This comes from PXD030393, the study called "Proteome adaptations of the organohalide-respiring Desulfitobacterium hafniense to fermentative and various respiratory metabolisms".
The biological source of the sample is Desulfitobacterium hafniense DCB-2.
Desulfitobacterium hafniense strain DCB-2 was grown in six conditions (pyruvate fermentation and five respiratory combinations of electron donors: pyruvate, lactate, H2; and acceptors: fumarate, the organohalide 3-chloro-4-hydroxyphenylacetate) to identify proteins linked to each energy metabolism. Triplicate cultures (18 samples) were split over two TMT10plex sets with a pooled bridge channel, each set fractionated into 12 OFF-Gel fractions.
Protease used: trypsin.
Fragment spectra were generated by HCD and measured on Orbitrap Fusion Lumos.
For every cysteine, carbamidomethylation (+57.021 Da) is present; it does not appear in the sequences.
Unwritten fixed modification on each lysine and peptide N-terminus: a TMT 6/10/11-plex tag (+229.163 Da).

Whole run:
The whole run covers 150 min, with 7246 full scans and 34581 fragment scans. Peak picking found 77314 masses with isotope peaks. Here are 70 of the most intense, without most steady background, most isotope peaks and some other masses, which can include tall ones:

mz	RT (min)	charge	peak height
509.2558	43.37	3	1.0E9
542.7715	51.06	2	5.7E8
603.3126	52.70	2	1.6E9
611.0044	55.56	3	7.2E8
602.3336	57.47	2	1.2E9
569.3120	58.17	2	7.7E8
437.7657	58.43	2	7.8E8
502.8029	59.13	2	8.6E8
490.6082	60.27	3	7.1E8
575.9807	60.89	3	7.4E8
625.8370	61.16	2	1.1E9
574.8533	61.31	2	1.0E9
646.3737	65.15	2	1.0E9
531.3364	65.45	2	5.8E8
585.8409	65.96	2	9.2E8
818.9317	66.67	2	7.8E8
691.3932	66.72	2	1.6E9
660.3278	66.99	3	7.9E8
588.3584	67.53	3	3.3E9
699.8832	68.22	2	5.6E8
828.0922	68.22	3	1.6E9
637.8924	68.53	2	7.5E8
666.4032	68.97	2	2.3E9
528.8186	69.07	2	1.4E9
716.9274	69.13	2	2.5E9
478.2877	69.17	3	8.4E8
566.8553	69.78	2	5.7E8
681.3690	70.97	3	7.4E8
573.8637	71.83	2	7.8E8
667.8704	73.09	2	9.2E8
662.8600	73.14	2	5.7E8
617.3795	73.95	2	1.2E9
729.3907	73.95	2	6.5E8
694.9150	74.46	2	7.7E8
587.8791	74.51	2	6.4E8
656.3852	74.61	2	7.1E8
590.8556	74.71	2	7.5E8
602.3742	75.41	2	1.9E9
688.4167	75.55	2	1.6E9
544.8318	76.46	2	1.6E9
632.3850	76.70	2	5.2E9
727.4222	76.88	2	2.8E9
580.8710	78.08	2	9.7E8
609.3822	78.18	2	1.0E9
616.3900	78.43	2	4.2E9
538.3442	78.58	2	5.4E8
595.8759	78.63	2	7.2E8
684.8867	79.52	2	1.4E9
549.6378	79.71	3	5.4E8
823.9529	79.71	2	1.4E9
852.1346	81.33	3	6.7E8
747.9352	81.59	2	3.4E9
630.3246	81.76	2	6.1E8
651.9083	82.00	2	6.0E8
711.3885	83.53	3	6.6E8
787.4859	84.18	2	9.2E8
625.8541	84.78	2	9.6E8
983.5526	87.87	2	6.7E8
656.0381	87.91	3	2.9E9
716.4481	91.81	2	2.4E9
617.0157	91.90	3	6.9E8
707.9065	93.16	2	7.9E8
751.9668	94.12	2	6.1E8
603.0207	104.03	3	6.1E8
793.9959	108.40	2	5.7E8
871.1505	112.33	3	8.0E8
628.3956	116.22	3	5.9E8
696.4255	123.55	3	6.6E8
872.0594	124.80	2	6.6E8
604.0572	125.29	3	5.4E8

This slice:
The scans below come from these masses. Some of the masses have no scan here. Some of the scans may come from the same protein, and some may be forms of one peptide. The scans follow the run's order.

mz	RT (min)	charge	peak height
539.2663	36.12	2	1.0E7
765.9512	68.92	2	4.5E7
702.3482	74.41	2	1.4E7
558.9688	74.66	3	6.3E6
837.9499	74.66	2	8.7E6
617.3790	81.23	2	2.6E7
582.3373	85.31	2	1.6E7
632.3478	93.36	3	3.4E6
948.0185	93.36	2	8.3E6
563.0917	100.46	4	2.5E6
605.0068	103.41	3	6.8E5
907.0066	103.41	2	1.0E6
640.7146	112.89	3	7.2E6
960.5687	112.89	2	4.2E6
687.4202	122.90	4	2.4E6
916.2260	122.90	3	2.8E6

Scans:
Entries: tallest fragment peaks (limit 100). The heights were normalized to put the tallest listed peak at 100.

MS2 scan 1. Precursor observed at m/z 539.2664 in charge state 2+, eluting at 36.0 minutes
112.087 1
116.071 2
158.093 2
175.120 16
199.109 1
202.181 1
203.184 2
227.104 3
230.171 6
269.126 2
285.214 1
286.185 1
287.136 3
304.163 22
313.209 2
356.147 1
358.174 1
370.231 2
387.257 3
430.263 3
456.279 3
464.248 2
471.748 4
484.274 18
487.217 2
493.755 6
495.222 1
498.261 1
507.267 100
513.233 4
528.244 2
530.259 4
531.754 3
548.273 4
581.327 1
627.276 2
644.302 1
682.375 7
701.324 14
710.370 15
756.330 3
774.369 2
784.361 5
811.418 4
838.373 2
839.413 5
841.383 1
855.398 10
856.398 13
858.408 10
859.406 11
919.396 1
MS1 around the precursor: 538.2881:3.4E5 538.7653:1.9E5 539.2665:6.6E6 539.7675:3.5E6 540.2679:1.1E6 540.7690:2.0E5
Peptide call: M(+15.99)GNPEER, near certain
From: tetrahydrofolate synthase (Dhaf_4360, B8FVG3)
Fragment annotation: 507.267 prec-CH4SO^2, 304.163 y2, 484.274 b3-CH4SO, 175.120 y1, 710.370 b5-CH4SO, 701.324 y6, 230.171 whole tag, 839.413 b6-CH4SO, 513.233 y4-NH3, 530.259 y4, 548.273 b3, 287.136 y2-NH3, 269.126 int GNP, 158.093 y1-NH3, 370.231 b2-CH4SO, 774.369 b5, 627.276 y5-NH3, 644.302 y5, 581.327 b4-CH4SO, 356.147 int PEE, 112.087 imm(R-NH3)

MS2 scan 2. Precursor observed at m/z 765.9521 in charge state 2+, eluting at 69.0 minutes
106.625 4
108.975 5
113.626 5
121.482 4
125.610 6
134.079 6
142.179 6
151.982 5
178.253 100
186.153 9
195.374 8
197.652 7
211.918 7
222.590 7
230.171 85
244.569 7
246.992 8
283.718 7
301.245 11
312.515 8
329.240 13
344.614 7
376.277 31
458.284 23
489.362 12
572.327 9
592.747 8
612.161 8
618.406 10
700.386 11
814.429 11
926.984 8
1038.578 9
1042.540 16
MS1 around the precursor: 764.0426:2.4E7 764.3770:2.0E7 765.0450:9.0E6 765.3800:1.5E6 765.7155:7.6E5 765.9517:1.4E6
Peptide call: VENQNVEIK, near certain
From: Uncharacterized protein (Dhaf_4448, B8FVQ1)
Fragment annotation: 230.171 whole tag, 376.277 y1, 458.284 b2, 1042.540 b7, 329.240 b1, 489.362 y2, 814.429 b5, 301.245 a1, 700.386 b4, 618.406 y3, 572.327 b3

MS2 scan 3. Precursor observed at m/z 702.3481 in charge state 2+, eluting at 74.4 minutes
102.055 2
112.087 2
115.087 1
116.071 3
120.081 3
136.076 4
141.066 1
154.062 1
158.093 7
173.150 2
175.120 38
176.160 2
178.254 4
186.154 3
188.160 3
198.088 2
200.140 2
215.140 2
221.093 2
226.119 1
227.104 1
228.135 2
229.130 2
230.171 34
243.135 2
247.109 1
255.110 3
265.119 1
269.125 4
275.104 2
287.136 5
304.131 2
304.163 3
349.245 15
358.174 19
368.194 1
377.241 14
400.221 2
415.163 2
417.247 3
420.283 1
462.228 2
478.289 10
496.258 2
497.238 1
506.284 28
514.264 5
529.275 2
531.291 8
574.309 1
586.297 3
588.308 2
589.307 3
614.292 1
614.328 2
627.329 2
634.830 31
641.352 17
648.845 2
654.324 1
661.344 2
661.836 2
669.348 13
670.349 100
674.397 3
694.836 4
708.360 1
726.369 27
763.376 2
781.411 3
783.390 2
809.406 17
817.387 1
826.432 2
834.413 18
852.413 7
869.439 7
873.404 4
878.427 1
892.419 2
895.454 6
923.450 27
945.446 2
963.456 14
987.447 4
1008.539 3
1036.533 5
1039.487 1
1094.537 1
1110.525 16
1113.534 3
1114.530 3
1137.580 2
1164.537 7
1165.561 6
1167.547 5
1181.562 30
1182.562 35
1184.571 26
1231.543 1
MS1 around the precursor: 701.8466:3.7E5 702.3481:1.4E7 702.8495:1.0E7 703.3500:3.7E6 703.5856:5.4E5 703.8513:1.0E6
Peptide call: FEYGM(+15.99)NLER, near certain
From: tetrahydrofolate synthase (Dhaf_4360, B8FVG3)
Fragment annotation: 670.349 prec-CH4SO^2, 175.120 y1, 230.171 whole tag, 506.284 b2, 726.369 b4, 923.450 b6-CH4SO, 834.413 y7-CH4SO, 641.352 a3, 809.406 b5-CH4SO, 349.245 a1, 963.456 y8-CH4SO, 377.241 b1, 669.348 b3, 478.289 a2, 531.291 y4, 158.093 y1-NH3, 1036.533 b7-CH4SO, 287.136 y2-NH3, 514.264 y4-NH3, 987.447 b6, 873.404 b5, 136.076 imm(Y), 417.247 y3, 120.081 imm(F), 304.163 y2, 614.328 y5-CH4SO, 112.087 imm(R-NH3), 400.221 y3-NH3, 102.055 imm(E), 708.360 b4-H2O

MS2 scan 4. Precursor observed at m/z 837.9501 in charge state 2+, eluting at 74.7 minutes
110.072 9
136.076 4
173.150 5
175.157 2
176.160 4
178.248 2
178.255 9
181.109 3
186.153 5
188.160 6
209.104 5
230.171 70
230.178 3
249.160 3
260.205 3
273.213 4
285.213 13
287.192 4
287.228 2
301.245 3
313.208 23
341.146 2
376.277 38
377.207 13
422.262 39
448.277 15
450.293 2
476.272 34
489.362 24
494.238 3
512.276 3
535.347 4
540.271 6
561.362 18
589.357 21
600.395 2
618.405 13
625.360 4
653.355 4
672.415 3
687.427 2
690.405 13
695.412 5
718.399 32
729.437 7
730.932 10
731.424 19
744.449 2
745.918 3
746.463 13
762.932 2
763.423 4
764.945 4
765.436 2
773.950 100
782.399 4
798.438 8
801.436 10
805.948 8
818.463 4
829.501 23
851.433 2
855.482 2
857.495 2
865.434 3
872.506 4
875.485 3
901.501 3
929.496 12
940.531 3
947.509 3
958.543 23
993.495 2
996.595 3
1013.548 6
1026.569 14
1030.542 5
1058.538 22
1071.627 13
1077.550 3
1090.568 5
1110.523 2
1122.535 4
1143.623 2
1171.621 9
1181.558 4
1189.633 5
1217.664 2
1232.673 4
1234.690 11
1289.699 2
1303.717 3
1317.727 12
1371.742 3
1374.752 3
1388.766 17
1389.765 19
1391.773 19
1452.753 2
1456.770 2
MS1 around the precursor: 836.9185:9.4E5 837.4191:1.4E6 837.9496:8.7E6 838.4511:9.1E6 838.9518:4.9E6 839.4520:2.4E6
Peptide call: M(+15.99)YIEM(+15.99)QELK, very likely
From: Uncharacterized protein (Dhaf_4448, B8FVQ1)
Fragment annotation: 230.171 whole tag, 376.277 y1, 476.272 b2-CH4SO, 718.399 b4-CH4SO, 489.362 y2, 958.543 y6-CH4SO, 829.501 y5-CH4SO, 589.357 b3-CH4SO, 618.405 y3, 377.207 b1, 746.463 y4, 1071.627 y7-CH4SO, 1234.690 y8-CH4SO, 805.948 prec-CH4SO^2, 729.437 y4-NH3, 540.271 b2, 782.399 b4, 1122.535 b7-CH4SO, 653.355 b3, 136.076 imm(Y), 625.360 a3, 875.485 y5-H2O, 512.276 a2, 865.434 b5-CH4SO, 993.495 b6-CH4SO, 600.395 y3-H2O

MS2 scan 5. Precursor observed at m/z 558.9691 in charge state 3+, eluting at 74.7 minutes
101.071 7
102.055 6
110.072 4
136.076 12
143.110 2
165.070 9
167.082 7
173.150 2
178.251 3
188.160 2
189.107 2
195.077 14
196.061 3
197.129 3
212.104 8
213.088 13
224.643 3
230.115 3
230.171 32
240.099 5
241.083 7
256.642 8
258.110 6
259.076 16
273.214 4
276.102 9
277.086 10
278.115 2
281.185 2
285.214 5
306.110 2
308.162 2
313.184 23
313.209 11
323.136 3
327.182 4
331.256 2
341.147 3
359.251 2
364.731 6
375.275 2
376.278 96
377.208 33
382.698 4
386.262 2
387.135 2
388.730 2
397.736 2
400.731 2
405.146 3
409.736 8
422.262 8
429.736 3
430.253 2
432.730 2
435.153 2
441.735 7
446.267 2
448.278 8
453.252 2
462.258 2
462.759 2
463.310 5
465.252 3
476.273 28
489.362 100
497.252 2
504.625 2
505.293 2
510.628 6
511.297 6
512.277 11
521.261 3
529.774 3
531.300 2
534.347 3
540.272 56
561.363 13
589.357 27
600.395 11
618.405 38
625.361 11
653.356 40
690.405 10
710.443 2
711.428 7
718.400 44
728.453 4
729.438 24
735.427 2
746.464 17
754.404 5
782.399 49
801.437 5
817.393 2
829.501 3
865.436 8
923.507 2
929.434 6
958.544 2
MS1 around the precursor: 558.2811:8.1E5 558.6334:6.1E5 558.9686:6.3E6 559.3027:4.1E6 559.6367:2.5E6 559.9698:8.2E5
The same neutral mass as scan 4, at another charge and at about the same time. The peaks in common include that scan's b1, b2, b3, b4, y1, y2, y3 and y4.
Peptide call: M(+15.99)YIEM(+15.99)QELK, near certain
From: Uncharacterized protein (Dhaf_4448, B8FVQ1)
Fragment annotation: 489.362 y2, 376.278 y1, 540.272 b2, 782.399 b4, 718.400 b4-CH4SO, 653.356 b3, 618.405 y3, 377.208 b1, 230.171 whole tag, 476.273 b2-CH4SO, 589.357 b3-CH4SO, 729.438 y4-NH3, 746.464 y4, 259.076 int EM(+15.99)-H2O, 136.076 imm(Y), 512.277 a2, 600.395 y3-H2O, 625.361 a3, 277.086 int EM(+15.99), 276.102 int M(+15.99)Q, 865.436 b5-CH4SO, 101.071 imm(Q), 102.055 imm(E), 364.731 y4-H2O^2, 929.434 b5, 258.110 int QE, 754.404 a4, 240.099 int QE-H2O, 728.453 y4-H2O, 405.146 int EM(+15.99)Q, 230.115 int QE-CO, 829.501 y5-CH4SO, 387.135 int EM(+15.99)Q-H2O, 359.251 y1-NH3, 958.544 y6-CH4SO

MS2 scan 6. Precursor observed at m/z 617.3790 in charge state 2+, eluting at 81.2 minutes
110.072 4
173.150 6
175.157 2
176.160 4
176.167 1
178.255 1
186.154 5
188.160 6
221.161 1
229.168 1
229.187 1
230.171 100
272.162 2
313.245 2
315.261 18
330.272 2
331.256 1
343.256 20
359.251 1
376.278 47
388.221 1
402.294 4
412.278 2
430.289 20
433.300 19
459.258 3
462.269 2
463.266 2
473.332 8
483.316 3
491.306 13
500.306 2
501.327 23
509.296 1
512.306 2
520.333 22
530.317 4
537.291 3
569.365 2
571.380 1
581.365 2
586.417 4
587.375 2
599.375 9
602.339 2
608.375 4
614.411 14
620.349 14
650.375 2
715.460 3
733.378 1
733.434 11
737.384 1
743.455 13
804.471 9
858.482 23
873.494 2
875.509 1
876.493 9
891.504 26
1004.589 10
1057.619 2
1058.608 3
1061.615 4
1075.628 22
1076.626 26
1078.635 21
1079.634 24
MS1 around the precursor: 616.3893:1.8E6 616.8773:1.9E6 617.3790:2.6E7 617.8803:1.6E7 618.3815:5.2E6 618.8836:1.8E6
Peptide call: LSALEDK, near certain
From: Uncharacterized protein (Dhaf_4448, B8FVQ1)
Fragment annotation: 230.171 whole tag, 376.278 y1, 891.504 y6, 858.482 b6, 501.327 b3, 343.256 b1, 430.289 b2, 315.261 a1, 614.411 b4, 620.349 y3, 491.306 y2, 743.455 b5, 733.434 y4, 804.471 y5, 473.332 a3, 608.375 prec-H2O^2, 586.417 a4, 402.294 a2, 483.316 b3-H2O, 715.460 a5, 873.494 y6-H2O, 412.278 b2-H2O, 602.339 y3-H2O, 272.162 int SAL, 359.251 y1-NH3

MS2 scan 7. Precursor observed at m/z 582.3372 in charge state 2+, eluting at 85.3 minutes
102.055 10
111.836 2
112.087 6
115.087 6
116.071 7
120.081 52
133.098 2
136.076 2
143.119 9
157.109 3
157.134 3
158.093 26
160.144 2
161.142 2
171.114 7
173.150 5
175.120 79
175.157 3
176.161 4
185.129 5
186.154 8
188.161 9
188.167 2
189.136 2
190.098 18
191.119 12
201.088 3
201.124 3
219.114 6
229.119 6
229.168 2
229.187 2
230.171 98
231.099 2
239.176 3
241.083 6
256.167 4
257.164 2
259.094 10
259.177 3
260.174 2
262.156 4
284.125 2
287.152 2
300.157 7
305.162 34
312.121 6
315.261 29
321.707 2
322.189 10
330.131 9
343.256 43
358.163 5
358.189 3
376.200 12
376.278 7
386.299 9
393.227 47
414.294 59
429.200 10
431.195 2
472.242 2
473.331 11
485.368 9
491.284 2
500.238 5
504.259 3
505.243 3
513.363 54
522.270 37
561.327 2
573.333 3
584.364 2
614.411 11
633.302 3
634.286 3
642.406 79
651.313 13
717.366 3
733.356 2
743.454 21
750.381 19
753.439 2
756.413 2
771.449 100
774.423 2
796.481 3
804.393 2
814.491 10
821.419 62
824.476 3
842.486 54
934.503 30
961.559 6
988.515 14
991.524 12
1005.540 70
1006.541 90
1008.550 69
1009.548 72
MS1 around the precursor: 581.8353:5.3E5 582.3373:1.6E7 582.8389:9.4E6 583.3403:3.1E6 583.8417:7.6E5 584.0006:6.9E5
Peptide call: LAVEEAFR, near certain
From: tetrahydrofolate synthase (Dhaf_4360, B8FVG3)
Fragment annotation: 771.449 b5, 230.171 whole tag, 175.120 y1, 642.406 b4, 821.419 y7, 414.294 b2, 842.486 b6, 513.363 b3, 120.081 imm(F), 393.227 y3, 343.256 b1, 522.270 y4, 305.162 y2-NH3, 315.261 a1, 158.093 y1-NH3, 743.454 a5, 750.381 y6, 651.313 y5, 376.200 y3-NH3, 191.119 int AF-CO, 614.411 a4, 102.055 imm(E), 429.200 int AVEE, 322.189 y2, 814.491 a6, 259.094 int EE, 386.299 a2, 330.131 int EEA, 143.119 int AV-CO, 485.368 a3, 171.114 int AV, 300.157 int AVE, 229.119 int VE, 219.114 int AF, 241.083 int EE-H2O, 312.121 int EEA-H2O, 112.087 imm(R-NH3), 358.163 int VEE, 573.333 prec-H2O^2, 505.243 y4-NH3, 504.259 y4-H2O, 201.088 int EA, 824.476 b6-H2O, 634.286 y5-NH3, 157.109 y1-H2O, 633.302 y5-H2O, 201.124 int VE-CO, 753.439 b5-H2O, 804.393 y7-NH3, 733.356 y6-NH3, 231.099 int EE-CO

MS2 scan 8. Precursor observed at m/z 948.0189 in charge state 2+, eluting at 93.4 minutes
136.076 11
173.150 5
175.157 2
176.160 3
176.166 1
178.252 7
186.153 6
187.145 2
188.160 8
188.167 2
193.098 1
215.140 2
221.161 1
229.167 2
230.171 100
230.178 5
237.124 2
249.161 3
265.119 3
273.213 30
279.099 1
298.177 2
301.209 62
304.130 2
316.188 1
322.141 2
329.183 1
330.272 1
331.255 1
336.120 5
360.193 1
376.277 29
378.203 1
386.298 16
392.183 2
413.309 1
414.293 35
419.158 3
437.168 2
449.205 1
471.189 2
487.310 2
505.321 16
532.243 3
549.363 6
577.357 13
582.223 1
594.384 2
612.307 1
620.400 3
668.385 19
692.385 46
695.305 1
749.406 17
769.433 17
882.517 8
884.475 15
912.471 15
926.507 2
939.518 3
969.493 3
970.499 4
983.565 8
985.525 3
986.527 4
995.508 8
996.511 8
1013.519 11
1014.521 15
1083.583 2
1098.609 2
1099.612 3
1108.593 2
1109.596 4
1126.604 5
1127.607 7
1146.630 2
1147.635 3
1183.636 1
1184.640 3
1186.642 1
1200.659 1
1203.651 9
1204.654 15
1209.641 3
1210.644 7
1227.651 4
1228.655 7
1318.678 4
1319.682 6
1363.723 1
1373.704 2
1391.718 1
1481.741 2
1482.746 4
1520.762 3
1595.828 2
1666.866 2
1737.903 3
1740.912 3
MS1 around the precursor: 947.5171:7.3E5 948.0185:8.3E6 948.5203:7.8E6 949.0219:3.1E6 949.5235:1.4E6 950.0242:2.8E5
Peptide call: ALYDGYTLTYEK, near certain
From: Uncharacterized protein (Dhaf_4448, B8FVQ1)
Fragment annotation: 230.171 whole tag, 301.209 b1, 692.385 b4, 414.293 b2, 273.213 a1, 376.277 y1, 668.385 y3, 769.433 y4, 749.406 b5, 505.321 y2, 386.298 a2, 912.471 b6, 884.475 a6, 577.357 b3, 1013.519 b7, 136.076 imm(Y), 1203.651 y8, 983.565 y6, 882.517 y5, 996.511 b7-H2O iso1, 995.508 b7-H2O, 1127.607 b8 iso1, 549.363 a3, 336.120 int YDG, 1126.604 b8, 1227.651 b9, 1318.678 y9, 986.527 a7 iso1, 1209.641 b9-H2O, 1147.635 y7 iso1, 985.525 a7, 265.119 int YT, 215.140 int TL, 322.141 int GYT, 1146.630 y7, 1108.593 b8-H2O, 237.124 int YT-CO, 298.177 int TLT-H2O, 487.310 y2-H2O, 304.130 int GYT-H2O, 1098.609 a8, 437.168 int DGYT, 187.145 int TL-CO, 1481.741 y10, 392.183 int LYD, 279.099 int YD, 316.188 int TLT, 360.193 int YTL-H2O, 449.205 int LYDG, 378.203 int YTL

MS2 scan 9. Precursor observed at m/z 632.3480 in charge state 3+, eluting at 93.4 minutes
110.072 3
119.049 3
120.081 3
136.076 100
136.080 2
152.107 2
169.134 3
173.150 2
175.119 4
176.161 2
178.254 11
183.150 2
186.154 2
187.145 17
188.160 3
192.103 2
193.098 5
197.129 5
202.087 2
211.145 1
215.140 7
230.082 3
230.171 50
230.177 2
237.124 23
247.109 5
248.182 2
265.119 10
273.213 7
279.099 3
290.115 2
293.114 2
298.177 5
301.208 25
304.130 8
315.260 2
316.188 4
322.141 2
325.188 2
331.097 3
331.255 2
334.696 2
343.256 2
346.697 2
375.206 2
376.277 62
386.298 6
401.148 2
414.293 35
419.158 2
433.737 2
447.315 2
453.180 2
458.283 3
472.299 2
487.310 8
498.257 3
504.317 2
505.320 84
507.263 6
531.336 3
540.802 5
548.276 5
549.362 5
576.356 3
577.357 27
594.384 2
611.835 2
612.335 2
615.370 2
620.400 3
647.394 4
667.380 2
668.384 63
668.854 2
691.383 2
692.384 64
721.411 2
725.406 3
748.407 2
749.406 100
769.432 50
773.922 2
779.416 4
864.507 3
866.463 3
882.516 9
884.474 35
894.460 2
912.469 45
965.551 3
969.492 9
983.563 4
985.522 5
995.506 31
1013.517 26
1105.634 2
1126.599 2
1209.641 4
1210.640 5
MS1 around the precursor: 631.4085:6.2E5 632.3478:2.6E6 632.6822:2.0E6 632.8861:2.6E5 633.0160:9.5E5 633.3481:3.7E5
The same neutral mass as scan 8, at another charge and at about the same time. The peaks in common include scan 8's b7, b8, y1, y2, y3, y4, y5 and y6.
Peptide call: ALYDGYTLTYEK, near certain
From: Uncharacterized protein (Dhaf_4448, B8FVQ1)
Fragment annotation: 136.076 imm(Y), 749.406 b5, 505.320 y2, 692.384 b4, 668.384 y3, 376.277 y1, 769.432 y4, 230.171 whole tag, 912.469 b6, 884.474 a6, 414.293 b2, 995.506 b7-H2O, 577.357 b3, 1013.517 b7, 301.208 b1, 237.124 int YT-CO, 187.145 int TL-CO, 265.119 int YT, 882.516 y5, 487.310 y2-H2O, 304.130 int GYT-H2O, 215.140 int TL, 273.213 a1, 386.298 a2, 985.522 a7, 298.177 int TLT-H2O, 1210.640 b9-H2O iso1, 247.109 int YT-H2O, 549.362 a3, 197.129 int TL-H2O, 316.188 int TLT, 1209.641 b9-H2O, 983.563 y6, 279.099 int YD, 965.551 y6-H2O, 864.507 y5-H2O, 322.141 int GYT, 721.411 a5, 334.696 y3^2, 1126.599 b8, 894.460 b6-H2O, 293.114 int YE

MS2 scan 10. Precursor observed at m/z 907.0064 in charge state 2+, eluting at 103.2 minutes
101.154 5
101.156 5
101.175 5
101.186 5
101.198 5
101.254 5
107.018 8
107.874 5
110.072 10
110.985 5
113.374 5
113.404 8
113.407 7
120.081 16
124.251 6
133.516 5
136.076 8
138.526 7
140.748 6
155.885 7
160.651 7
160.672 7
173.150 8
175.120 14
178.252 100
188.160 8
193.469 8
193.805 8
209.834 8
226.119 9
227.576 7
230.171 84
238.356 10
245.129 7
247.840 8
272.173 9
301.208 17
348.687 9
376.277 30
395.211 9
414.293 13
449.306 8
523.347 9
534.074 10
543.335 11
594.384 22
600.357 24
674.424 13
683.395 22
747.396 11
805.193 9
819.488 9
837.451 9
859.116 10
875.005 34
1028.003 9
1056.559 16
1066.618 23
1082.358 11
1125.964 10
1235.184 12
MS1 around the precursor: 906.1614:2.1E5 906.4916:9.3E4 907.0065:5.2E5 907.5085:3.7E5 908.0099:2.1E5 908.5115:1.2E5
Peptide call: ALEGM(+15.99)PFEVAFK, near certain
From: DUF4911 domain-containing protein (Dhaf_3557, B8FQB4)
Fragment annotation: 230.171 whole tag, 875.005 prec-CH4SO^2, 376.277 y1, 600.357 b4, 1066.618 y7, 683.395 b5-CH4SO, 594.384 y3, 301.208 b1, 1056.559 b8-CH4SO, 120.081 imm(F), 414.293 b2, 747.396 b5, 543.335 b3, 523.347 y2

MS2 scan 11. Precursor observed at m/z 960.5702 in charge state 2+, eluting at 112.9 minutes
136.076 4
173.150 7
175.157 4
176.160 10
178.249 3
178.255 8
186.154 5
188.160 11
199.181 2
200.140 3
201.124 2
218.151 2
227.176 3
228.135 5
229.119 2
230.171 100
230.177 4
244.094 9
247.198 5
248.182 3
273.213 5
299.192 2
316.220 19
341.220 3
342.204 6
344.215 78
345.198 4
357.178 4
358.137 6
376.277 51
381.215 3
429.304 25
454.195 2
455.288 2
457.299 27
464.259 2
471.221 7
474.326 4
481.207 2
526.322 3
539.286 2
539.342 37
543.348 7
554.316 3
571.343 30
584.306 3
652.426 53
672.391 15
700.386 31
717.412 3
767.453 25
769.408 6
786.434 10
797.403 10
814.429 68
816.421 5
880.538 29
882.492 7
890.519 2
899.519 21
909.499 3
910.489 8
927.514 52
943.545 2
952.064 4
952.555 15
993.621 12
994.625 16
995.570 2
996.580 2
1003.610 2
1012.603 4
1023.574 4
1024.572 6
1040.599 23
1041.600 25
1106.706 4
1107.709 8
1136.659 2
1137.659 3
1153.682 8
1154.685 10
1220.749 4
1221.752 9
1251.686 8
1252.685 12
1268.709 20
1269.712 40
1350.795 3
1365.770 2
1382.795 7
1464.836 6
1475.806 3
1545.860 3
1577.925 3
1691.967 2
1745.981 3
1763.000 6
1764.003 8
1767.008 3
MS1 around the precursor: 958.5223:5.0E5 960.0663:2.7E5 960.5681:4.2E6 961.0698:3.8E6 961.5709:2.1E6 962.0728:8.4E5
Peptide call: NLNENLILDLYK, near certain
From: TyrR-like helix-turn-helix domain-containing protein (Dhaf_2714, B8FWC8)
Fragment annotation: 230.171 whole tag, 344.215 b1, 814.429 b5, 652.426 y3, 927.514 b6, 376.277 y1, 539.342 y2, 700.386 b4, 571.343 b3, 880.538 y5, 457.299 b2, 1041.600 b7 iso1, 429.304 a2, 767.453 y4, 1040.599 b7, 899.519 a6, 1268.709 b9, 316.220 a1, 672.391 a4, 993.621 y6, 1252.685 b9-NH3 iso1, 786.434 a5, 1154.685 b8 iso1, 797.403 b5-NH3, 244.094 int NE, 910.489 b6-NH3, 1153.682 b8, 1251.686 b9-NH3, 543.348 a3, 471.221 int LNEN, 342.204 int ILD, 358.137 int NEN, 228.135 int LN, 1012.603 a7, 1023.574 b7-NH3, 357.178 int LNE, 1220.749 y8, 1106.706 y7, 136.076 imm(Y), 952.064 prec-NH3^2, 341.220 int NLI, 227.176 int LI, 554.316 b3-NH3, 1137.659 b8-NH3 iso1, 909.499 b6-H2O, 200.140 int LN-CO, 455.288 int LILD, 199.181 int LI-CO, 1136.659 b8-NH3, 229.119 int LD, 201.124 int LD-CO

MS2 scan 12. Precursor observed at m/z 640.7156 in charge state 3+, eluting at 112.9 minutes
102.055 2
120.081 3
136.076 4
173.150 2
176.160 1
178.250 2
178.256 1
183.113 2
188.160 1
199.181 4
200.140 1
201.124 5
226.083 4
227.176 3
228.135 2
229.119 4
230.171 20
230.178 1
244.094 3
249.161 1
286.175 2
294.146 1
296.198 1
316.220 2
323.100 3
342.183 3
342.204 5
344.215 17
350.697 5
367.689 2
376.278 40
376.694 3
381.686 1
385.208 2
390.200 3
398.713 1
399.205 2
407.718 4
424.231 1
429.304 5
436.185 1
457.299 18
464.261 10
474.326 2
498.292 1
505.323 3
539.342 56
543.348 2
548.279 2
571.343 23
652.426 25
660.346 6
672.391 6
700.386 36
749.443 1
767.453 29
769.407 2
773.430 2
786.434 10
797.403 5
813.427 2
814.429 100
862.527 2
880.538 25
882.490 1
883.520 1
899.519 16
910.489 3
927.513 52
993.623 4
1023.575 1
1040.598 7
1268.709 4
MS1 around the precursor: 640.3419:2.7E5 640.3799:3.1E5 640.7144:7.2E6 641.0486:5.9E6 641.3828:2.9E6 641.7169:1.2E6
Same neutral mass as scan 11, in a different charge state and at about the same time. Shared peaks include scan 11's b7, b9, y1, y2, y3, y4, y5 and y6.
Peptide call: NLNENLILDLYK, near certain
From: TyrR-like helix-turn-helix domain-containing protein (Dhaf_2714, B8FWC8)
Fragment annotation: 814.429 b5, 539.342 y2, 927.513 b6, 376.278 y1, 700.386 b4, 767.453 y4, 880.538 y5, 652.426 y3, 571.343 b3, 230.171 whole tag, 457.299 b2, 344.215 b1, 899.519 a6, 786.434 a5, 1040.598 b7, 672.391 a4, 797.403 b5-NH3, 201.124 int LD-CO, 429.304 a2, 342.204 int ILD, 229.119 int LD, 199.181 int LI-CO, 136.076 imm(Y), 993.623 y6, 1268.709 b9, 226.083 int NE-H2O, 244.094 int NE, 910.489 b6-NH3, 227.176 int LI, 862.527 y5-H2O, 102.055 imm(E), 316.220 a1, 543.348 a3, 228.135 int LN, 200.140 int LN-CO, 1023.575 b7-NH3, 749.443 y4-H2O

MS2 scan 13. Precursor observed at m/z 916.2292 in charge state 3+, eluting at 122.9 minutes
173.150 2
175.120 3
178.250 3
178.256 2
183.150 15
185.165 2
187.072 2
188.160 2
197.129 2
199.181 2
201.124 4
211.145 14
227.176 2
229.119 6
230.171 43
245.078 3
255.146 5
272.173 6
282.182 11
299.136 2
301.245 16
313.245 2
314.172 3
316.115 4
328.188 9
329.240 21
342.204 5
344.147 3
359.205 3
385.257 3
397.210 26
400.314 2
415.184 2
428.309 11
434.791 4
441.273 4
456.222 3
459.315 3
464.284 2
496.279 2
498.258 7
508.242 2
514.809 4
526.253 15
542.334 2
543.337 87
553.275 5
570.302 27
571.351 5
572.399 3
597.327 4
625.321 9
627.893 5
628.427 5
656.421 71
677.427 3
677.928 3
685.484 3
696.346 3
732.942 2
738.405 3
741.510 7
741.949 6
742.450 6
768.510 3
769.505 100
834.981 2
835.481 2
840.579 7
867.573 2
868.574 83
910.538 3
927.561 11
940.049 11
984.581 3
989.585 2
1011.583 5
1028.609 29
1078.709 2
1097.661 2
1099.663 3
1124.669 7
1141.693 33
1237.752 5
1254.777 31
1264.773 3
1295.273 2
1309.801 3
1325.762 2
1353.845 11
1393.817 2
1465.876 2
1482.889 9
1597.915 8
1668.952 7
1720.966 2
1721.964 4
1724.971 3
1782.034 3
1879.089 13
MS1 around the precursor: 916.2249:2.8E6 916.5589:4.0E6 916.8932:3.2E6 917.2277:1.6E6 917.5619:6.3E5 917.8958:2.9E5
Peptide call: VVDILVPLADEVIITKPNSPR, near certain
From: tetrahydrofolate synthase (Dhaf_4360, B8FVG3)
Fragment annotation: 769.505 b5, 543.337 b3, 868.574 b6, 656.421 b4, 230.171 whole tag, 1141.693 y8, 1254.777 y9, 1028.609 y7, 570.302 y5, 397.210 int PLAD, 329.240 b1, 301.245 a1, 183.150 int PL-CO, 526.253 int PLADE, 211.145 int PL, 1879.089 y15, 282.182 int PLA, 940.049 y15^2, 428.309 b2, 1353.845 y10, 927.561 y6, 625.321 int PLADEV, 1482.889 y11, 328.188 int VDI, 1597.915 y12, 741.510 a5, 1668.952 y13, 1124.669 y8-NH3, 840.579 a6, 272.173 y2, 229.119 int DI, 742.450 y11^2 iso1, 741.949 y11^2, 1011.583 y7-NH3, 627.893 y9^2, 571.351 y8^2, 1237.752 y9-NH3, 255.146 y2-NH3, 628.427 a4, 553.275 y5-NH3, 342.204 int DIL, 441.273 int VDIL, 514.809 y7^2, 316.115 int ADE, 201.124 int DI-CO, 685.484 int IITK, 677.928 y10^2 iso1, 175.120 y1, 459.315 int TK, 1264.773 b10, 344.147 int DEV, 1782.034 y14, 359.205 y3, 245.078 int DE, 572.399 int ITK, 677.427 y10^2, 456.222 y4-NH3, 415.184 int ADEV, 835.481 y13^2 iso1, 1465.876 y11-NH3, 400.314 a2, 199.181 int IL-CO, 227.176 int IL, 1393.817 b11, 187.072 int AD, 834.981 y13^2, 1078.709 b8, 197.129 int VP, 732.942 y11-H2O^2, 989.585 y16^2, 299.136 int PNS, 464.284 y6^2

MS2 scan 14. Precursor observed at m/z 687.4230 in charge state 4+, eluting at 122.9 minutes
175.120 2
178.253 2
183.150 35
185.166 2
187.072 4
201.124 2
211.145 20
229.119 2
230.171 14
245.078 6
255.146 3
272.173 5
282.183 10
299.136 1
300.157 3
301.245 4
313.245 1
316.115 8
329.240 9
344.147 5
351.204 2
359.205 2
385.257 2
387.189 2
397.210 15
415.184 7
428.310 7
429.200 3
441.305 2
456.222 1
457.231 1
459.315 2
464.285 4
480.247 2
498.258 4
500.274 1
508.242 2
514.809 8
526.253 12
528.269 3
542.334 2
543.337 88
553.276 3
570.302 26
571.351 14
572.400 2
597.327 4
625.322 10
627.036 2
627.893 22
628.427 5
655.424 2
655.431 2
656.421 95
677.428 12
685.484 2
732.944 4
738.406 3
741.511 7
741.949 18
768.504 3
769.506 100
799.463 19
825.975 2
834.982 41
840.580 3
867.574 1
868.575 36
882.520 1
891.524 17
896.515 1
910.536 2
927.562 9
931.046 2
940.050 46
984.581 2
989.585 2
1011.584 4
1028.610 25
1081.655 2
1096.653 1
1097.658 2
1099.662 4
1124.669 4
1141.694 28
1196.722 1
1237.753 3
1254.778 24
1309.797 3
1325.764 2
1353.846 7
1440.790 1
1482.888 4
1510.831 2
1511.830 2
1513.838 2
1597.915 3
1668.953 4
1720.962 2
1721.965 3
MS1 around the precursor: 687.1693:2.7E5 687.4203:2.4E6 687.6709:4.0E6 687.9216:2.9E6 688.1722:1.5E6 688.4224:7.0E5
The same neutral mass as scan 13, in a different charge state and at about the same time. Shared peaks include that scan's y10^2, y11, y11^2, y12, y13, y13^2, y15^2 and y16^2.
Peptide call: VVDILVPLADEVIITKPNSPR, near certain
From: tetrahydrofolate synthase (Dhaf_4360, B8FVG3)
Fragment annotation: 769.506 b5, 656.421 b4, 543.337 b3, 940.050 y15^2, 834.982 y13^2, 868.575 b6, 183.150 int PL-CO, 1141.694 y8, 570.302 y5, 1028.610 y7, 1254.778 y9, 627.893 y9^2, 211.145 int PL, 799.463 y12^2, 741.949 y11^2, 891.524 y14^2, 397.210 int PLAD, 230.171 whole tag, 571.351 y8^2, 677.428 y10^2, 526.253 int PLADE, 625.322 int PLADEV, 282.183 int PLA, 329.240 b1, 927.562 y6, 316.115 int ADE, 514.809 y7^2, 1353.846 y10, 415.184 int ADEV, 428.310 b2, 741.511 a5, 245.078 int DE, 628.427 a4, 272.173 y2, 344.147 int DEV, 301.245 a1, 1011.584 y7-NH3, 1124.669 y8-NH3, 1668.953 y13, 1482.888 y11, 187.072 int AD, 464.285 y6^2, 732.944 y11-H2O^2, 553.276 y5-NH3, 840.580 a6, 255.146 y2-NH3, 300.157 int LAD, 1597.915 y12, 1237.753 y9-NH3, 429.200 int LADE, 627.036 y15^3, 459.315 int TK, 175.120 y1, 931.046 y15-H2O^2, 685.484 int IITK, 359.205 y3, 910.536 y6-NH3, 229.119 int DI, 572.400 int ITK, 441.305 int TK-H2O, 825.975 y13-H2O^2, 989.585 y16^2, 201.124 int DI-CO, 457.231 int DEVI, 299.136 int PNS, 456.222 y4-NH3, 882.520 y14-H2O^2

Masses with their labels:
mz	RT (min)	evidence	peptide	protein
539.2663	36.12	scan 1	M(+15.99)GNPEER	tetrahydrofolate synthase (B8FVG3)
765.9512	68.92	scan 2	VENQNVEIK	Uncharacterized protein (B8FVQ1)
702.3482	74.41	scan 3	FEYGM(+15.99)NLER	tetrahydrofolate synthase (B8FVG3)
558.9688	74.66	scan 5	M(+15.99)YIEM(+15.99)QELK	Uncharacterized protein (B8FVQ1)
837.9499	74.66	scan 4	M(+15.99)YIEM(+15.99)QELK	Uncharacterized protein (B8FVQ1)
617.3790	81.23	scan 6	LSALEDK	Uncharacterized protein (B8FVQ1)
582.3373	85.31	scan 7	LAVEEAFR	tetrahydrofolate synthase (B8FVG3)
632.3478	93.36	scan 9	ALYDGYTLTYEK	Uncharacterized protein (B8FVQ1)
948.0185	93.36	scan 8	ALYDGYTLTYEK	Uncharacterized protein (B8FVQ1)
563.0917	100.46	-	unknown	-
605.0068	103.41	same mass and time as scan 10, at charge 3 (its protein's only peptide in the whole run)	ALEGM(+15.99)PFEVAFK	DUF4911 domain-containing protein (B8FQB4) (rests on one peptide)
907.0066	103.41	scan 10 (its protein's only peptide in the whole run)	ALEGM(+15.99)PFEVAFK	DUF4911 domain-containing protein (B8FQB4) (rests on one peptide)
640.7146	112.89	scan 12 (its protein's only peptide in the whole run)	NLNENLILDLYK	TyrR-like helix-turn-helix domain-containing protein (B8FWC8) (rests on one peptide)
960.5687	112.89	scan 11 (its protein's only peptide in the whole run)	NLNENLILDLYK	TyrR-like helix-turn-helix domain-containing protein (B8FWC8) (rests on one peptide)
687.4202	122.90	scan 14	VVDILVPLADEVIITKPNSPR	tetrahydrofolate synthase (B8FVG3)
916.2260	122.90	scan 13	VVDILVPLADEVIITKPNSPR	tetrahydrofolate synthase (B8FVG3)

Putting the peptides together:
- Scans 1, 3, 7, 13 and 14: 4 peptides of tetrahydrofolate synthase (Dhaf_4360, B8FVG3). These scans cover residues 57-63, 301-309, 375-395 and 421-428 of its 459 residues.
- Scans 2, 4, 5, 6, 8 and 9: 4 peptides of Uncharacterized protein (Dhaf_4448, B8FVQ1). These scans cover residues 12-20, 69-87 and 95-103 of its 109 residues.